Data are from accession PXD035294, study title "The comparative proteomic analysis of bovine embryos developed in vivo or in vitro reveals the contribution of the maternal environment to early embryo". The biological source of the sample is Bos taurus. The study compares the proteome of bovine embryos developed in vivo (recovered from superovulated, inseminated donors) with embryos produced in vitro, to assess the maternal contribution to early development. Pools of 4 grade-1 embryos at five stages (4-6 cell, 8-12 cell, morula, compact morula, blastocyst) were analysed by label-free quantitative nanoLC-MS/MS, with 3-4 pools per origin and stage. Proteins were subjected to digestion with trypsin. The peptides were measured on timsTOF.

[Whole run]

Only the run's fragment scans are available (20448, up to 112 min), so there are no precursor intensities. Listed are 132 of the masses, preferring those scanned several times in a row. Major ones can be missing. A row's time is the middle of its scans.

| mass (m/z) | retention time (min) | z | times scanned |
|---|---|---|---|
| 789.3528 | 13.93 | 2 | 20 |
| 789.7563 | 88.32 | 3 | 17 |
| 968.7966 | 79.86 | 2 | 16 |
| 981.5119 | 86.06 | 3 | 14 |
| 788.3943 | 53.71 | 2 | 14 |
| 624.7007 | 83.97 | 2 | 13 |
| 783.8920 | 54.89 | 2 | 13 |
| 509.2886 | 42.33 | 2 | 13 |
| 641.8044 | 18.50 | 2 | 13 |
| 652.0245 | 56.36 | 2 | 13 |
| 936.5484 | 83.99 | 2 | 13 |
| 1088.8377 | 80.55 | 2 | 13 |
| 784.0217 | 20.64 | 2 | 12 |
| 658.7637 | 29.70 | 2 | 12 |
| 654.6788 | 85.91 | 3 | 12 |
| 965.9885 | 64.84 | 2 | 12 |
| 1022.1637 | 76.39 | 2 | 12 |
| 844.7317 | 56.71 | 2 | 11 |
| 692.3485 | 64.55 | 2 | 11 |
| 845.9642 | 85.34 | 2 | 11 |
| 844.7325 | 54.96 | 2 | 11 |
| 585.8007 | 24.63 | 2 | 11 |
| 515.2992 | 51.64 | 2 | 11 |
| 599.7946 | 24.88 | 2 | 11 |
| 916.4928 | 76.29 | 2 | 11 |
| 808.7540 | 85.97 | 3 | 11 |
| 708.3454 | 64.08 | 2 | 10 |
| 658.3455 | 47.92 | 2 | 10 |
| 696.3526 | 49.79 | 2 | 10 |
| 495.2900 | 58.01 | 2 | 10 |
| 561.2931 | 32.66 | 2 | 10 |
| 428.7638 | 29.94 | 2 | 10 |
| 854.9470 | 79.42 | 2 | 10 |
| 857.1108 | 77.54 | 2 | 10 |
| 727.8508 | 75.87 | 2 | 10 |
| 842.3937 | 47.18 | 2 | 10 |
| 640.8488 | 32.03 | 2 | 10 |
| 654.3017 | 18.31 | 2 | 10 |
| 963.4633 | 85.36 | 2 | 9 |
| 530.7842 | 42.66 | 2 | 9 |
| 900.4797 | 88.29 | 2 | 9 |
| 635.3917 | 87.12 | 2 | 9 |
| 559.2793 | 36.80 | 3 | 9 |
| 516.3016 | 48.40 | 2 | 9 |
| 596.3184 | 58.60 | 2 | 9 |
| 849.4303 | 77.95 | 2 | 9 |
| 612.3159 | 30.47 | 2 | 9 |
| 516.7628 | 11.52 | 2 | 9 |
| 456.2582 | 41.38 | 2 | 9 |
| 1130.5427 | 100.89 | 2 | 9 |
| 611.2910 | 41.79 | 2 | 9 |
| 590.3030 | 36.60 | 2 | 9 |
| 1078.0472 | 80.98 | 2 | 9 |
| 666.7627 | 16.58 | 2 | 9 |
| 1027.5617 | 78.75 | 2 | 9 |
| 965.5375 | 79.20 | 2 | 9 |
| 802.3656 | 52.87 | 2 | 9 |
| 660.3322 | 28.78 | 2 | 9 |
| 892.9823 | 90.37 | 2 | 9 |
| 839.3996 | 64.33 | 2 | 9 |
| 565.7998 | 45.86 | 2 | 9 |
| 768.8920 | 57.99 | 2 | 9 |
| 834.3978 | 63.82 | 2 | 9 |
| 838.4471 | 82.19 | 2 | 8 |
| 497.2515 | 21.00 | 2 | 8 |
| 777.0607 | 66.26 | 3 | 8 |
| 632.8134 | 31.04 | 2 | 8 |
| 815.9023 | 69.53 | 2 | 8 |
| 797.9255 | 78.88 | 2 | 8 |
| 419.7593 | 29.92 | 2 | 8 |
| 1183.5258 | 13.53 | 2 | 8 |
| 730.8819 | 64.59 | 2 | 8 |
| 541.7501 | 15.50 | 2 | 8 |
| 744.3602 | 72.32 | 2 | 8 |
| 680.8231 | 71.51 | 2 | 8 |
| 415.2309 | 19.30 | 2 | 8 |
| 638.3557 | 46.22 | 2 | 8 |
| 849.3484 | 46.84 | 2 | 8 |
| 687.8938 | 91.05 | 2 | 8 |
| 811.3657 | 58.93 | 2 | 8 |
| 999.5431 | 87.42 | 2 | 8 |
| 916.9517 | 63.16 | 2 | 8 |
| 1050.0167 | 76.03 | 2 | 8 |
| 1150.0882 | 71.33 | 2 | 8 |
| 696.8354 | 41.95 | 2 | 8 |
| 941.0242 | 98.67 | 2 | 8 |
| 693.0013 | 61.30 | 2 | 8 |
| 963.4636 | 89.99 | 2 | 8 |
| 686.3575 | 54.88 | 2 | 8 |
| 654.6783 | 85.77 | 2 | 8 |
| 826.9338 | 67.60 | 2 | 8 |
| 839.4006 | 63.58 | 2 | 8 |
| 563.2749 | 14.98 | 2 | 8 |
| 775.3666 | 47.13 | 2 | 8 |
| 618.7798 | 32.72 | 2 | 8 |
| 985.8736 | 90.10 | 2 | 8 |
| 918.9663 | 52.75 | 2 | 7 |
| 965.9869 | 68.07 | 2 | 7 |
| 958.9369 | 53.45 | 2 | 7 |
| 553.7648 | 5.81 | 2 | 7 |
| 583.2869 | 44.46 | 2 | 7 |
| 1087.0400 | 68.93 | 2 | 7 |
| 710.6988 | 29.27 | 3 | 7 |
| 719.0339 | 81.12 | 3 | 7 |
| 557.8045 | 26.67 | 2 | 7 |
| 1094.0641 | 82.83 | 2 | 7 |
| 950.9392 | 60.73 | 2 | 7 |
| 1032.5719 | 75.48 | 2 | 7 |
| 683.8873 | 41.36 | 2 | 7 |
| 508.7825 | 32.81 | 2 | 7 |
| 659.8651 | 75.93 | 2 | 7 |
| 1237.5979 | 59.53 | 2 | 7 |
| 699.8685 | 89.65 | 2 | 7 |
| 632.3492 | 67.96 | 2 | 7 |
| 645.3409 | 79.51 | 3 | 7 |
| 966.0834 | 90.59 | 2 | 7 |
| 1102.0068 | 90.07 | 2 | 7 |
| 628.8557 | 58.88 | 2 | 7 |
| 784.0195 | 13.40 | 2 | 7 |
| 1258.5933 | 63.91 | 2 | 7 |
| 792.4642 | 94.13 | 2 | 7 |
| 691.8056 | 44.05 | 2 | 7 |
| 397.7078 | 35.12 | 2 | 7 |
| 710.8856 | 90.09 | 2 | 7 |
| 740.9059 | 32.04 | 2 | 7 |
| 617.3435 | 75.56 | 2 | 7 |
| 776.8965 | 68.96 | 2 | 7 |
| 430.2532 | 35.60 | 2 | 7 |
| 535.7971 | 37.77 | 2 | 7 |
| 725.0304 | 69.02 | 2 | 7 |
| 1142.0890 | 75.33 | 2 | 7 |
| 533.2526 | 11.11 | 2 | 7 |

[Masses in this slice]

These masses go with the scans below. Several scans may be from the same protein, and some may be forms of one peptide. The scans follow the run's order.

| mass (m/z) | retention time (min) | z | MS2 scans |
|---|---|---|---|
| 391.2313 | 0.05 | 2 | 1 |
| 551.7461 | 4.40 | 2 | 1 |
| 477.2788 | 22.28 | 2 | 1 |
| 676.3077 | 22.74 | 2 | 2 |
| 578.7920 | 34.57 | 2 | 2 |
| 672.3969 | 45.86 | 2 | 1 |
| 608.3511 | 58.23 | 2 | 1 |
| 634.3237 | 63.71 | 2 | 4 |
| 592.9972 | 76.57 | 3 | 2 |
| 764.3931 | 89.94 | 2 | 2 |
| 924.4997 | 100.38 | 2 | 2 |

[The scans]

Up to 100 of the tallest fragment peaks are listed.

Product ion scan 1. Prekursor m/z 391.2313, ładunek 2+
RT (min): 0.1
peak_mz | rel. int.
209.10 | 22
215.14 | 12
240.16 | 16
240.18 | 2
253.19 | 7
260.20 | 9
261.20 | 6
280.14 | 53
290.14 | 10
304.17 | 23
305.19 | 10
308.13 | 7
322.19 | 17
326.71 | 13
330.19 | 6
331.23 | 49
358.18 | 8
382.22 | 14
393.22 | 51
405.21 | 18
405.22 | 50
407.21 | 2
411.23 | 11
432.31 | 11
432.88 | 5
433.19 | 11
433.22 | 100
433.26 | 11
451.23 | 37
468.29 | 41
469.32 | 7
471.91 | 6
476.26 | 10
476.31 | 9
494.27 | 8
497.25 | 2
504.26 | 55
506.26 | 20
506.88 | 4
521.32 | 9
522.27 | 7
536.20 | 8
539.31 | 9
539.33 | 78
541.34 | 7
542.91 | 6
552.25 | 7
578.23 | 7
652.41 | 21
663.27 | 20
Interpreted peaks: 260.20 [y2]; 331.23 [y3]; 468.29 [y4]; 539.33 [y5]; 652.41 [y6]; 326.71 [y6^2+]; 451.23 [b4]; 522.27 [b5]; 433.22 [b4-18]; 504.26 [b5-18]; 215.14 [a2]; 494.27 [a5]; 382.22 [p-18^2+]; 209.10 [int. AH]; 280.14 [int. AHA]; 322.19 [int. LAH]; 393.22 [int. LAHA]
Ranking:
1. ELAHALK (confidence 0.99)
From: NLR family pyrin domain containing 13 (NLRP13, G3MYV6)

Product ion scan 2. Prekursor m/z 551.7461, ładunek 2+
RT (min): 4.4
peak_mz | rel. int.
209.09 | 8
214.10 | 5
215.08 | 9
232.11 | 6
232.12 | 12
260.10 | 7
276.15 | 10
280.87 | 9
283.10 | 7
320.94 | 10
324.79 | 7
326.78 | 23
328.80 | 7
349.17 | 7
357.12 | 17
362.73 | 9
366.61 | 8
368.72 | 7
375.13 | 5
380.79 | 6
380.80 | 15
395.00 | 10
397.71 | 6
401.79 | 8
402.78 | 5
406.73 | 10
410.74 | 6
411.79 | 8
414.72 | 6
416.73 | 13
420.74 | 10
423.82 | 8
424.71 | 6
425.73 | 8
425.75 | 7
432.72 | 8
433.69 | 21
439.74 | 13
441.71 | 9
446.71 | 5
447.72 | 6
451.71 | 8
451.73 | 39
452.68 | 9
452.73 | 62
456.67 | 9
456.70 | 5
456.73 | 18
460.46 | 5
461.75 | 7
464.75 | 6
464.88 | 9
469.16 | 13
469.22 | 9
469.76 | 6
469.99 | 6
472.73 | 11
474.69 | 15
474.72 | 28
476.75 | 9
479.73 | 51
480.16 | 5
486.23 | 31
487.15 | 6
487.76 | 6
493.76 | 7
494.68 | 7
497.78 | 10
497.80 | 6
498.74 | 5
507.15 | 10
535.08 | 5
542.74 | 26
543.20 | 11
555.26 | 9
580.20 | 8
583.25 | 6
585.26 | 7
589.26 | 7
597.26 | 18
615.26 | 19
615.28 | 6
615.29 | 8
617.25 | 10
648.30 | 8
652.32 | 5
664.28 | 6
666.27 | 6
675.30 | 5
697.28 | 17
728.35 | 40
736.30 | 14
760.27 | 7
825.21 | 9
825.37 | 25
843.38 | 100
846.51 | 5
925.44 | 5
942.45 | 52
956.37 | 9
Interpreted peaks: 349.17 [y3]; 486.23 [y4]; 615.28 [y5]; 728.35 [y6]; 843.38 [y7]; 942.45 [y8]; 260.10 [b2]; 375.13 [b3]; 617.25 [b5]; 956.37 [b8]; 597.26 [y5-18]; 825.37 [y7-18]; 357.12 [b3-18]; 736.30 [b6-18]; 232.11 [a2]; 589.26 [a5]; 542.74 [p-18^2+]
Ranking:
1. C(cam)VDLEHSDK (confidence 0.99)
From: Complement component C9 (C9, Q3MHN2)

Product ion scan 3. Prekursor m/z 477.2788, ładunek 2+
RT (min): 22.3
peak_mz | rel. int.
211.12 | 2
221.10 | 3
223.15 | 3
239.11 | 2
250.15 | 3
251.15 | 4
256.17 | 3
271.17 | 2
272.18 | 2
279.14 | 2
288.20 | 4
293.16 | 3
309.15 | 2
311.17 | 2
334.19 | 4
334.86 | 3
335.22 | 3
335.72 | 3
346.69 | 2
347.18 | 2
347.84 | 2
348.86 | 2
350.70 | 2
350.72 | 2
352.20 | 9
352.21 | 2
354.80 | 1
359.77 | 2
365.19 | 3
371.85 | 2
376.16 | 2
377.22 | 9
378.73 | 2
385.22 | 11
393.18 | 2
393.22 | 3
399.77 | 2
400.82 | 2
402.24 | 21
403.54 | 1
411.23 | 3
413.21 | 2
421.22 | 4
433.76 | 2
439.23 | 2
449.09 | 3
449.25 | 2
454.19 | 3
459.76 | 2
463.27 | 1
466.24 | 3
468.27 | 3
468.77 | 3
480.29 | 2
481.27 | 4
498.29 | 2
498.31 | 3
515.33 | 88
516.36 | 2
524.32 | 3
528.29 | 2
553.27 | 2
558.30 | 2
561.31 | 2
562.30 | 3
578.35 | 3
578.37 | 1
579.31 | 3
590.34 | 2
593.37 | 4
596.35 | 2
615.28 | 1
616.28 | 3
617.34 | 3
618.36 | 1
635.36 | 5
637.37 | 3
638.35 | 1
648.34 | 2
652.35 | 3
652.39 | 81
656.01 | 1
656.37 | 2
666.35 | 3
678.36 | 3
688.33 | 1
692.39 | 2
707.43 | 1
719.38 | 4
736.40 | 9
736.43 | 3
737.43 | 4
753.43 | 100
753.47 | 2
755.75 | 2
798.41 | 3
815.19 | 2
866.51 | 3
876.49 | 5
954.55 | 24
Interpreted peaks: 288.20 [y2]; 402.24 [y3]; 515.33 [y4]; 652.39 [y5]; 753.43 [y6]; 377.22 [y6^2+]; 866.51 [y7]; 433.76 [y7^2+]; 439.23 [b4]; 666.35 [b6]; 271.17 [y2-17]; 385.22 [y3-17]; 498.31 [y4-17]; 635.36 [y5-17]; 736.40 [y6-17]; 421.22 [b4-18]; 211.12 [b4-18^2+]; 648.34 [b6-18]; 411.23 [a4]; 468.27 [p-18^2+]; 468.77 [p-17^2+]; 221.10 [int. TH-18]; 223.15 [int. HL-28]; 239.11 [int. TH]; 251.15 [int. HL]; 334.19 [int. LTH-18]; 352.20 [int. LTH]; 466.24 [int. THLN]
Ranking:
1. SLTHLNLR (confidence 0.99)
From: NLR family pyrin domain containing 13 (NLRP13, G3MYV6)

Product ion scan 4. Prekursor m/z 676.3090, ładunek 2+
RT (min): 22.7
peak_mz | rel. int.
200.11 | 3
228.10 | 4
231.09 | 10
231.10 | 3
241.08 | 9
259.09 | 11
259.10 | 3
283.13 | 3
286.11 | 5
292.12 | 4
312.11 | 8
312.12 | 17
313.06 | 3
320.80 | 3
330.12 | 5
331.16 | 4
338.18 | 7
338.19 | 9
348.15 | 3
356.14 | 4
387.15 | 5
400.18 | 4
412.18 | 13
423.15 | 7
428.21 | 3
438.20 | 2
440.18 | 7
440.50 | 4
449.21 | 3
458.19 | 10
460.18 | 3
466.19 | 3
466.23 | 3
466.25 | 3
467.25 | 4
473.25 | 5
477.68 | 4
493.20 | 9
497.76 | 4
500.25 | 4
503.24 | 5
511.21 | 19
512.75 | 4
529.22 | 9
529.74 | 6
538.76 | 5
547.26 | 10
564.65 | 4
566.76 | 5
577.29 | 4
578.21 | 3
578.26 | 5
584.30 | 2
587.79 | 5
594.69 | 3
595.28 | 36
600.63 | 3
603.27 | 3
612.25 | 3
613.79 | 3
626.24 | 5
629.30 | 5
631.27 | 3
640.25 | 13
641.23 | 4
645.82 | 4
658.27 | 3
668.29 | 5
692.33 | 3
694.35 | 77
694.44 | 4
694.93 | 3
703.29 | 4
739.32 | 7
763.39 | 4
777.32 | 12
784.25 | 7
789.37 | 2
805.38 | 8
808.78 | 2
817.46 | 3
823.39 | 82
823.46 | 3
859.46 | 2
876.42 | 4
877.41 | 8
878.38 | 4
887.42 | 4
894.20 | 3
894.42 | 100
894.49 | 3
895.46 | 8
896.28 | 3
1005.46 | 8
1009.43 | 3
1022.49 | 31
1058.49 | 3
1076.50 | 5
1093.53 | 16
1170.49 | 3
Interpreted peaks: 338.18 [y2]; 466.23 [y3]; 595.28 [y4]; 694.35 [y5]; 823.39 [y6]; 894.42 [y7]; 1022.49 [y8]; 1093.53 [y9]; 547.26 [y9^2+]; 259.09 [b2]; 330.12 [b3]; 458.19 [b4]; 529.22 [b5]; 658.27 [b6]; 449.21 [y3-17]; 578.26 [y4-17]; 805.38 [y6-18]; 876.42 [y7-18]; 1005.46 [y8-17]; 503.24 [y8-17^2+]; 1076.50 [y9-17]; 538.76 [y9-17^2+]; 603.27 [y10-17^2+]; 241.08 [b2-18]; 312.12 [b3-18]; 440.18 [b4-18]; 511.21 [b5-18]; 640.25 [b6-18]; 641.23 [b6-17]; 739.32 [b7-18]; 231.09 [a2]; 292.12 [int. QY]; 400.18 [int. EAQA]; 428.21 [int. QAEV]
Ranking:
1. EEAQAEVEQYR (confidence 0.99)
From: V-type proton ATPase subunit G 1 (ATP6V1G1, P79251)

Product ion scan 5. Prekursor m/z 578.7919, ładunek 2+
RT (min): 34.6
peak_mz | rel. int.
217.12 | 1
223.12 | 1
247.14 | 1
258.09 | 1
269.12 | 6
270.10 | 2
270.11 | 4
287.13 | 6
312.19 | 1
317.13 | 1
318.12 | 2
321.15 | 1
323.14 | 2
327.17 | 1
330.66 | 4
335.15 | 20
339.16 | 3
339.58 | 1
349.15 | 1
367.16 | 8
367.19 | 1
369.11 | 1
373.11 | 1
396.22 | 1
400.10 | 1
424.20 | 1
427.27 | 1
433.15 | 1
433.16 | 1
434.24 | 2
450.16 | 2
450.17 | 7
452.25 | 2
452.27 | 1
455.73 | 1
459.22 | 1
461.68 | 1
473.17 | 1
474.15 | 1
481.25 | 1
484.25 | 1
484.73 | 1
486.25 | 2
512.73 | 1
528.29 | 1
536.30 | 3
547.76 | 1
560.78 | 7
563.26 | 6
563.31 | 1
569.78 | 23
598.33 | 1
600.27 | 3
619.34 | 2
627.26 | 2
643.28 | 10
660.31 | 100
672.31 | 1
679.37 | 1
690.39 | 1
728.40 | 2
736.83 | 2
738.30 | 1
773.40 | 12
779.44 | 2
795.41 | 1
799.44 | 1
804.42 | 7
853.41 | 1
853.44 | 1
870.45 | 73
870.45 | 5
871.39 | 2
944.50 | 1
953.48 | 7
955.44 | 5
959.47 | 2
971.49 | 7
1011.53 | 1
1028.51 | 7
Interpreted peaks: 335.15 [y2]; 450.17 [y3]; 563.26 [y4]; 660.31 [y5]; 330.66 [y5^2+]; 773.40 [y6]; 870.45 [y7]; 971.49 [y8]; 486.25 [y8^2+]; 1028.51 [y9]; 287.13 [b3]; 318.12 [y2-17]; 433.15 [y3-17]; 643.28 [y5-17]; 853.41 [y7-17]; 953.48 [y8-18]; 269.12 [b3-18]; 270.11 [b3-17]; 367.16 [b4-17]; 804.42 [b8-18]; 569.78 [p-18^2+]; 536.30 [int. PLPID]
Ranking:
1. QGTPLPIDC(cam)R (confidence 0.99)
From: Complement component C9 (C9, Q3MHN2)

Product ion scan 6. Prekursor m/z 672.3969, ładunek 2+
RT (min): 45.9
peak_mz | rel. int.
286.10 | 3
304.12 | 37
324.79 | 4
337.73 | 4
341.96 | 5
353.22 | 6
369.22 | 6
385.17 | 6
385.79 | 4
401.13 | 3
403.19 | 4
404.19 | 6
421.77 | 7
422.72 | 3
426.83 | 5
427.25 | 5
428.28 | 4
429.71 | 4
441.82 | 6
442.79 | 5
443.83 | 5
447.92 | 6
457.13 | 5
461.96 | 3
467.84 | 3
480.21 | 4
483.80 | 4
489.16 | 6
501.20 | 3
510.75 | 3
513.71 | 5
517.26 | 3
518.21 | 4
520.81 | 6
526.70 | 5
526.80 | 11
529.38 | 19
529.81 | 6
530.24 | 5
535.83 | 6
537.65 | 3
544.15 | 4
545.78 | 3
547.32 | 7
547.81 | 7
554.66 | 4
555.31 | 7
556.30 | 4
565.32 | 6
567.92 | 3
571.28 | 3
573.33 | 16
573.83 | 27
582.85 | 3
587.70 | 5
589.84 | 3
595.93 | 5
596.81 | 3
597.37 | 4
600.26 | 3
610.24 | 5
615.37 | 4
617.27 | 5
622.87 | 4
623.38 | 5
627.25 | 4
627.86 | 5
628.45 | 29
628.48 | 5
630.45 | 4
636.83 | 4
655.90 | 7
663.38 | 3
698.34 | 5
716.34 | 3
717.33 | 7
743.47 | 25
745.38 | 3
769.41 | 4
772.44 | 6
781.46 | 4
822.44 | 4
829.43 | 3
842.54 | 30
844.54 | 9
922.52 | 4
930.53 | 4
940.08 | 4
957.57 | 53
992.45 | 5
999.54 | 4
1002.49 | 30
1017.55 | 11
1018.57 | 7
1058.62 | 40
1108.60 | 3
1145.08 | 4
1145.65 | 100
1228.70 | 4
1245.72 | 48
Interpreted peaks: 529.38 [y4]; 628.45 [y5]; 743.47 [y6]; 842.54 [y7]; 421.77 [y7^2+]; 957.57 [y8]; 1058.62 [y9]; 529.81 [y9^2+]; 1145.65 [y10]; 573.33 [y10^2+]; 622.87 [y11^2+]; 716.34 [b7]; 520.81 [y9-18^2+]; 369.22 [b4-18]; 698.34 [b7-18]; 663.38 [p-18^2+]; 286.10 [int. STD-18]; 304.12 [int. STD]; 427.25 [int. VDVI]
Ranking:
1. VVSTDVDVILRK (confidence 0.99)
From: Palmitoyl-protein thioesterase ABHD10, mitochondrial (ABHD10, Q5E9H9)

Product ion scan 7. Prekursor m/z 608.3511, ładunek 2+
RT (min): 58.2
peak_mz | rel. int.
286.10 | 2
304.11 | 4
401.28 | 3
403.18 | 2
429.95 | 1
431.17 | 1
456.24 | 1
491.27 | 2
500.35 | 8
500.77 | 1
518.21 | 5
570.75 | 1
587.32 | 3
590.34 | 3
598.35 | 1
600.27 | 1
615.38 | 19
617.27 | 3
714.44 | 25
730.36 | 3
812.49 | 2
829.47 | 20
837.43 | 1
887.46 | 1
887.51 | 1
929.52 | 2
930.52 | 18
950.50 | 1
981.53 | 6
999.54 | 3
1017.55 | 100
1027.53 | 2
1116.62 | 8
Compared with scan 6, this peptide measures about 128.09 Da lighter. Moved by the same mass: scan 6's y4 to 401.28 (y3 here), y5 to 500.35 (y4 here), y6 to 615.38 (y5 here), y7 to 714.44 (y6 here), y8 to 829.47 (y7 here).
Interpreted peaks: 401.28 [y3]; 500.35 [y4]; 615.38 [y5]; 714.44 [y6]; 829.47 [y7]; 930.52 [y8]; 1017.55 [y9]; 1116.62 [y10]; 598.35 [y5-17]; 999.54 [y9-18]; 500.77 [y9-17^2+]; 304.11 [int. STD]; 431.17 [int. TDVD]
Ranking:
1. VVSTDVDVILR (confidence 0.99)
From: Palmitoyl-protein thioesterase ABHD10, mitochondrial (ABHD10, Q5E9H9)

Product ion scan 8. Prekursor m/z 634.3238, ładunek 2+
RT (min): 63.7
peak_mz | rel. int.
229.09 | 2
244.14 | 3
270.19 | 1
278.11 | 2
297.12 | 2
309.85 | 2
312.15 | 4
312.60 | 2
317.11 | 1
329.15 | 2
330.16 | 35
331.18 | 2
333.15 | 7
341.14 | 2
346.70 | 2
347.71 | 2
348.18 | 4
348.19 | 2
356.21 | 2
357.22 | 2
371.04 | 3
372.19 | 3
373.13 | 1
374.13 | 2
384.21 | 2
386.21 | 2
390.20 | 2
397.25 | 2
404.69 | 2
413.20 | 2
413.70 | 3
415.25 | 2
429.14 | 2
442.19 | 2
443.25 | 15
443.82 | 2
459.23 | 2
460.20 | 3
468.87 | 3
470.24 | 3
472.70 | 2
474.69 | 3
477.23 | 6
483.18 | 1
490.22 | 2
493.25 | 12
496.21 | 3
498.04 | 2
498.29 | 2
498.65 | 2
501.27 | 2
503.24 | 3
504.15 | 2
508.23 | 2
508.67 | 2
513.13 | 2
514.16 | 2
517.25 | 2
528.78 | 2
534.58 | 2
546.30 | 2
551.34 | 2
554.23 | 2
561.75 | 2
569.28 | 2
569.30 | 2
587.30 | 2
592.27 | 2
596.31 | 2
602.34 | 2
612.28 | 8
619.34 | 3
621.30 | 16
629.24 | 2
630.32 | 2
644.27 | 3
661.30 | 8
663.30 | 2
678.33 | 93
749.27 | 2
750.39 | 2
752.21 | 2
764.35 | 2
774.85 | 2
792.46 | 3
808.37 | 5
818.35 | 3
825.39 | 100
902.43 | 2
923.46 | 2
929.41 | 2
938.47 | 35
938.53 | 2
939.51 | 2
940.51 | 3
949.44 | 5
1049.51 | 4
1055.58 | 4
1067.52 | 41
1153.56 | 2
Interpreted peaks: 493.25 [y4]; 621.30 [y5]; 678.33 [y6]; 825.39 [y7]; 413.20 [y7^2+]; 938.47 [y8]; 1067.52 [y9]; 330.16 [b3]; 443.25 [b4]; 329.15 [y3-17]; 661.30 [y6-17]; 808.37 [y7-17]; 404.69 [y7-17^2+]; 1049.51 [y9-18]; 312.15 [b3-18]; 415.25 [a4]; 333.15 [int. FGQ]; 356.21 [int. IEI]
Ranking:
1. SIEIFGQFNGR (confidence 0.99)
From: Complement component C9 (C9, Q3MHN2)

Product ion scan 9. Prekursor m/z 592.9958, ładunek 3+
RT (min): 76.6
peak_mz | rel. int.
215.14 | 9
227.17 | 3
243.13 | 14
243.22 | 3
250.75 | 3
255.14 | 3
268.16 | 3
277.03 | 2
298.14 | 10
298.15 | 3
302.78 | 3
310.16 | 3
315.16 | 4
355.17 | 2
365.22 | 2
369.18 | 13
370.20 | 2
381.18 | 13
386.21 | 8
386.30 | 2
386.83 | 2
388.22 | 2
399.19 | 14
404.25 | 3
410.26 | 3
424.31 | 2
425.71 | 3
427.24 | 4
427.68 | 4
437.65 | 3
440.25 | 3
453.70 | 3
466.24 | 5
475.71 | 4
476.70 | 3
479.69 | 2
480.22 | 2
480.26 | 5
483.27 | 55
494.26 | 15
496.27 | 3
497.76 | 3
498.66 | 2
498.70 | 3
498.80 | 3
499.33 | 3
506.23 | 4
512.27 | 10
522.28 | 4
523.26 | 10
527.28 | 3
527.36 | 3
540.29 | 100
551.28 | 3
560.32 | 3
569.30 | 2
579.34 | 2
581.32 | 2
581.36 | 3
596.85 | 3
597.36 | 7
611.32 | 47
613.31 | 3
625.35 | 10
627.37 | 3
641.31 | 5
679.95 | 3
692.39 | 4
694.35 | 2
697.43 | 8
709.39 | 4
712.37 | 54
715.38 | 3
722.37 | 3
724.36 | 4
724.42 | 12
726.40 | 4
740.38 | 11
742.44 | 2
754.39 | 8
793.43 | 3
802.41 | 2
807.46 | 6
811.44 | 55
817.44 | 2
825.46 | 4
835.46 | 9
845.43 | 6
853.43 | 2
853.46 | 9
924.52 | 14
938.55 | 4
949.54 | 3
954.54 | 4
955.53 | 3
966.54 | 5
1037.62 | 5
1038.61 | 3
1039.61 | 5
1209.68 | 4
Interpreted peaks: 386.21 [y4]; 483.27 [y5]; 540.29 [y6]; 611.32 [y7]; 712.37 [y8]; 811.44 [y9]; 924.52 [y10]; 1037.62 [y11]; 1209.68 [y13]; 243.13 [b2]; 740.38 [b7]; 853.46 [b8]; 966.54 [b9]; 369.18 [y4-17]; 466.24 [y5-17]; 523.26 [y6-17]; 694.35 [y8-18]; 793.43 [y9-18]; 596.85 [y13-17^2+]; 709.39 [y15-18^2+]; 722.37 [b7-18]; 835.46 [b8-18]; 215.14 [a2]; 825.46 [a8]; 938.55 [a9]; 227.17 [int. LL]; 399.19 [int. PEAT]; 512.27 [int. PEATL]; 625.35 [int. PEATLL]
Ranking:
1. ELVPEATLLVTAGPPGGR (confidence 0.99)
From: NLR family pyrin domain containing 13 (NLRP13, G3MYV6)

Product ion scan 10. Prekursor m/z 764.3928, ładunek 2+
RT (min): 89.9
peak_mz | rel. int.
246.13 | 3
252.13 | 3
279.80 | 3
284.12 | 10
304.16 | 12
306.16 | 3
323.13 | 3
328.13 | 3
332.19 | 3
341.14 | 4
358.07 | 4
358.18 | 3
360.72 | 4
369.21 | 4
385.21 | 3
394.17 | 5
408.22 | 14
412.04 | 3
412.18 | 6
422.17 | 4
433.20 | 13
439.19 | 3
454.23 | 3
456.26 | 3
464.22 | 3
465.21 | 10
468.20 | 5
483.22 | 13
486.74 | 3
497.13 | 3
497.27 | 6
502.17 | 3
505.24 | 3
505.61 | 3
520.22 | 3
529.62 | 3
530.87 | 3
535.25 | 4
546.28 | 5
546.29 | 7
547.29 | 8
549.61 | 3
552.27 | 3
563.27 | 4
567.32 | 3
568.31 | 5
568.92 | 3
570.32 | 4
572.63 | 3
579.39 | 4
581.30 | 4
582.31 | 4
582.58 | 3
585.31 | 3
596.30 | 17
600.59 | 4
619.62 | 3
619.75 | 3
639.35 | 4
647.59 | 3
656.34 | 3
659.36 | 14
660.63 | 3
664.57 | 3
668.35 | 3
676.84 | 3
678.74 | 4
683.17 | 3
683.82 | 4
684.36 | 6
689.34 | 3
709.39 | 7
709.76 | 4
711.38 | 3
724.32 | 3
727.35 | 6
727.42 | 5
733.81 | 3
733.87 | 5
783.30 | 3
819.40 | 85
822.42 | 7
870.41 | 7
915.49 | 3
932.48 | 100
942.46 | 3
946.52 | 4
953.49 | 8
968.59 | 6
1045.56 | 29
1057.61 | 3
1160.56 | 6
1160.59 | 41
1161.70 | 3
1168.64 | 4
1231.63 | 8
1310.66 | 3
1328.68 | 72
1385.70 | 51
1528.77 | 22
Interpreted peaks: 304.16 [y2]; 433.20 [y3]; 546.29 [y4]; 659.36 [y5]; 819.40 [y6]; 932.48 [y7]; 1045.56 [y8]; 1160.59 [y9]; 1231.63 [y10]; 1328.68 [y11]; 1385.70 [y12]; 483.22 [b6]; 596.30 [b7]; 709.39 [b8]; 1310.66 [y11-18]; 656.34 [y11-17^2+]; 684.36 [y12-18^2+]; 465.21 [b6-18]; 568.31 [a7]; 284.12 [int. PAD]; 341.14 [int. GPAD]
Ranking:
1. AAGPADLLC(cam)LLEER (confidence 0.99)
From: NLR family pyrin domain containing 13 (NLRP13, G3MYV6)

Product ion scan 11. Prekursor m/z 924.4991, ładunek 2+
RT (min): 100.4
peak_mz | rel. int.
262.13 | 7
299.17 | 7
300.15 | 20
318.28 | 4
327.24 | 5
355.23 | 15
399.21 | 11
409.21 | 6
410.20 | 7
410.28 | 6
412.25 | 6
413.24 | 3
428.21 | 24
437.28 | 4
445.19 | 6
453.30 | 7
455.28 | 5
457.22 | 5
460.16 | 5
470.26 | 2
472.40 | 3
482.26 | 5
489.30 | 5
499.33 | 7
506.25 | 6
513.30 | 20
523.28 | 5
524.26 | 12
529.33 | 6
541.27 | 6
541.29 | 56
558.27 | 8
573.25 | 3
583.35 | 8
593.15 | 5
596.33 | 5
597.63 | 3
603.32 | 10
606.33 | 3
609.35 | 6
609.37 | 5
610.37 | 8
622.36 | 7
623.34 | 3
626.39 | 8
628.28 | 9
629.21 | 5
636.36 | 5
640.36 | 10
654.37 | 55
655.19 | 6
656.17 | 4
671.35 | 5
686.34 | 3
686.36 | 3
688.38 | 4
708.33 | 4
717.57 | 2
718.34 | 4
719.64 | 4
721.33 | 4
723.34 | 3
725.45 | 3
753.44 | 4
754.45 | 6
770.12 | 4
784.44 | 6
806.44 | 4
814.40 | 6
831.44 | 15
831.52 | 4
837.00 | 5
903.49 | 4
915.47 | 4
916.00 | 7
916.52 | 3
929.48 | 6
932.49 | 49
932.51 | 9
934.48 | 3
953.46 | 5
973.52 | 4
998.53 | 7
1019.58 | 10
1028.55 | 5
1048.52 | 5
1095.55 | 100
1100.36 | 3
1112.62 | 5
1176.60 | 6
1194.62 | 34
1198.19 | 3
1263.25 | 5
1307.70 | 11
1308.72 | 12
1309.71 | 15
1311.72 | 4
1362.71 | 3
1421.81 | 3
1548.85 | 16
Interpreted peaks: 262.13 [y2]; 603.32 [y5]; 831.44 [y7]; 932.49 [y8]; 1095.55 [y9]; 1194.62 [y10]; 1307.70 [y11]; 1548.85 [y13]; 300.15 [b3]; 428.21 [b4]; 541.29 [b5]; 654.37 [b6]; 753.44 [b7]; 916.52 [b8]; 814.40 [y7-17]; 915.47 [y8-17]; 1176.60 [y10-18]; 410.20 [b4-18]; 523.28 [b5-18]; 524.26 [b5-17]; 636.36 [b6-18]; 1112.62 [b10-18]; 513.30 [a5]; 725.45 [a7]; 916.00 [p-17^2+]; 355.23 [int. IQL]; 445.19 [int. TIDD]; 470.26 [int. DIQL]
Ranking:
1. ADIQLLVYTIDDLIDK (confidence 0.99)
From: Palmitoyl-protein thioesterase ABHD10, mitochondrial (ABHD10, Q5E9H9)

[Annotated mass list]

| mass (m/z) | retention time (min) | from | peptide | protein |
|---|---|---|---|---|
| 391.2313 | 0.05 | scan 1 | ELAHALK | NLRP13 |
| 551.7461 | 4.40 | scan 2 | C(cam)VDLEHSDK | C9 |
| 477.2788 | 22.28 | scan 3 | SLTHLNLR | NLRP13 |
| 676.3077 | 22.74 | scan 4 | EEAQAEVEQYR | ATP6V1G1 |
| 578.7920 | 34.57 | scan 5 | QGTPLPIDC(cam)R | C9 |
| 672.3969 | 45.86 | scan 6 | VVSTDVDVILRK | ABHD10 |
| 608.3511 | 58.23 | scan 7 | VVSTDVDVILR | ABHD10 |
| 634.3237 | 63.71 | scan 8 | SIEIFGQFNGR | C9 |
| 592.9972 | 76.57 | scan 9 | ELVPEATLLVTAGPPGGR | NLRP13 |
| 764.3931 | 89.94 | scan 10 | AAGPADLLC(cam)LLEER | NLRP13 |
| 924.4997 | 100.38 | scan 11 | ADIQLLVYTIDDLIDK | ABHD10 |

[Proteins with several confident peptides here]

- Scans 1, 3, 9 and 10: 4 peptides of NLR family pyrin domain containing 13 (NLRP13, G3MYV6). These scans cover residues 56-69, 296-313, 901-908 and 948-954 of its 1089 residues.
- Scans 2, 5 and 8: 3 peptides of Complement component C9 (C9, Q3MHN2). These scans cover residues 33-42, 64-74 and 252-260 of its 548 residues.
- Scans 6, 7 and 11: 3 peptides of Palmitoyl-protein thioesterase ABHD10, mitochondrial (ABHD10, Q5E9H9). These scans cover residues 264-275 and 285-300 of its 306 residues.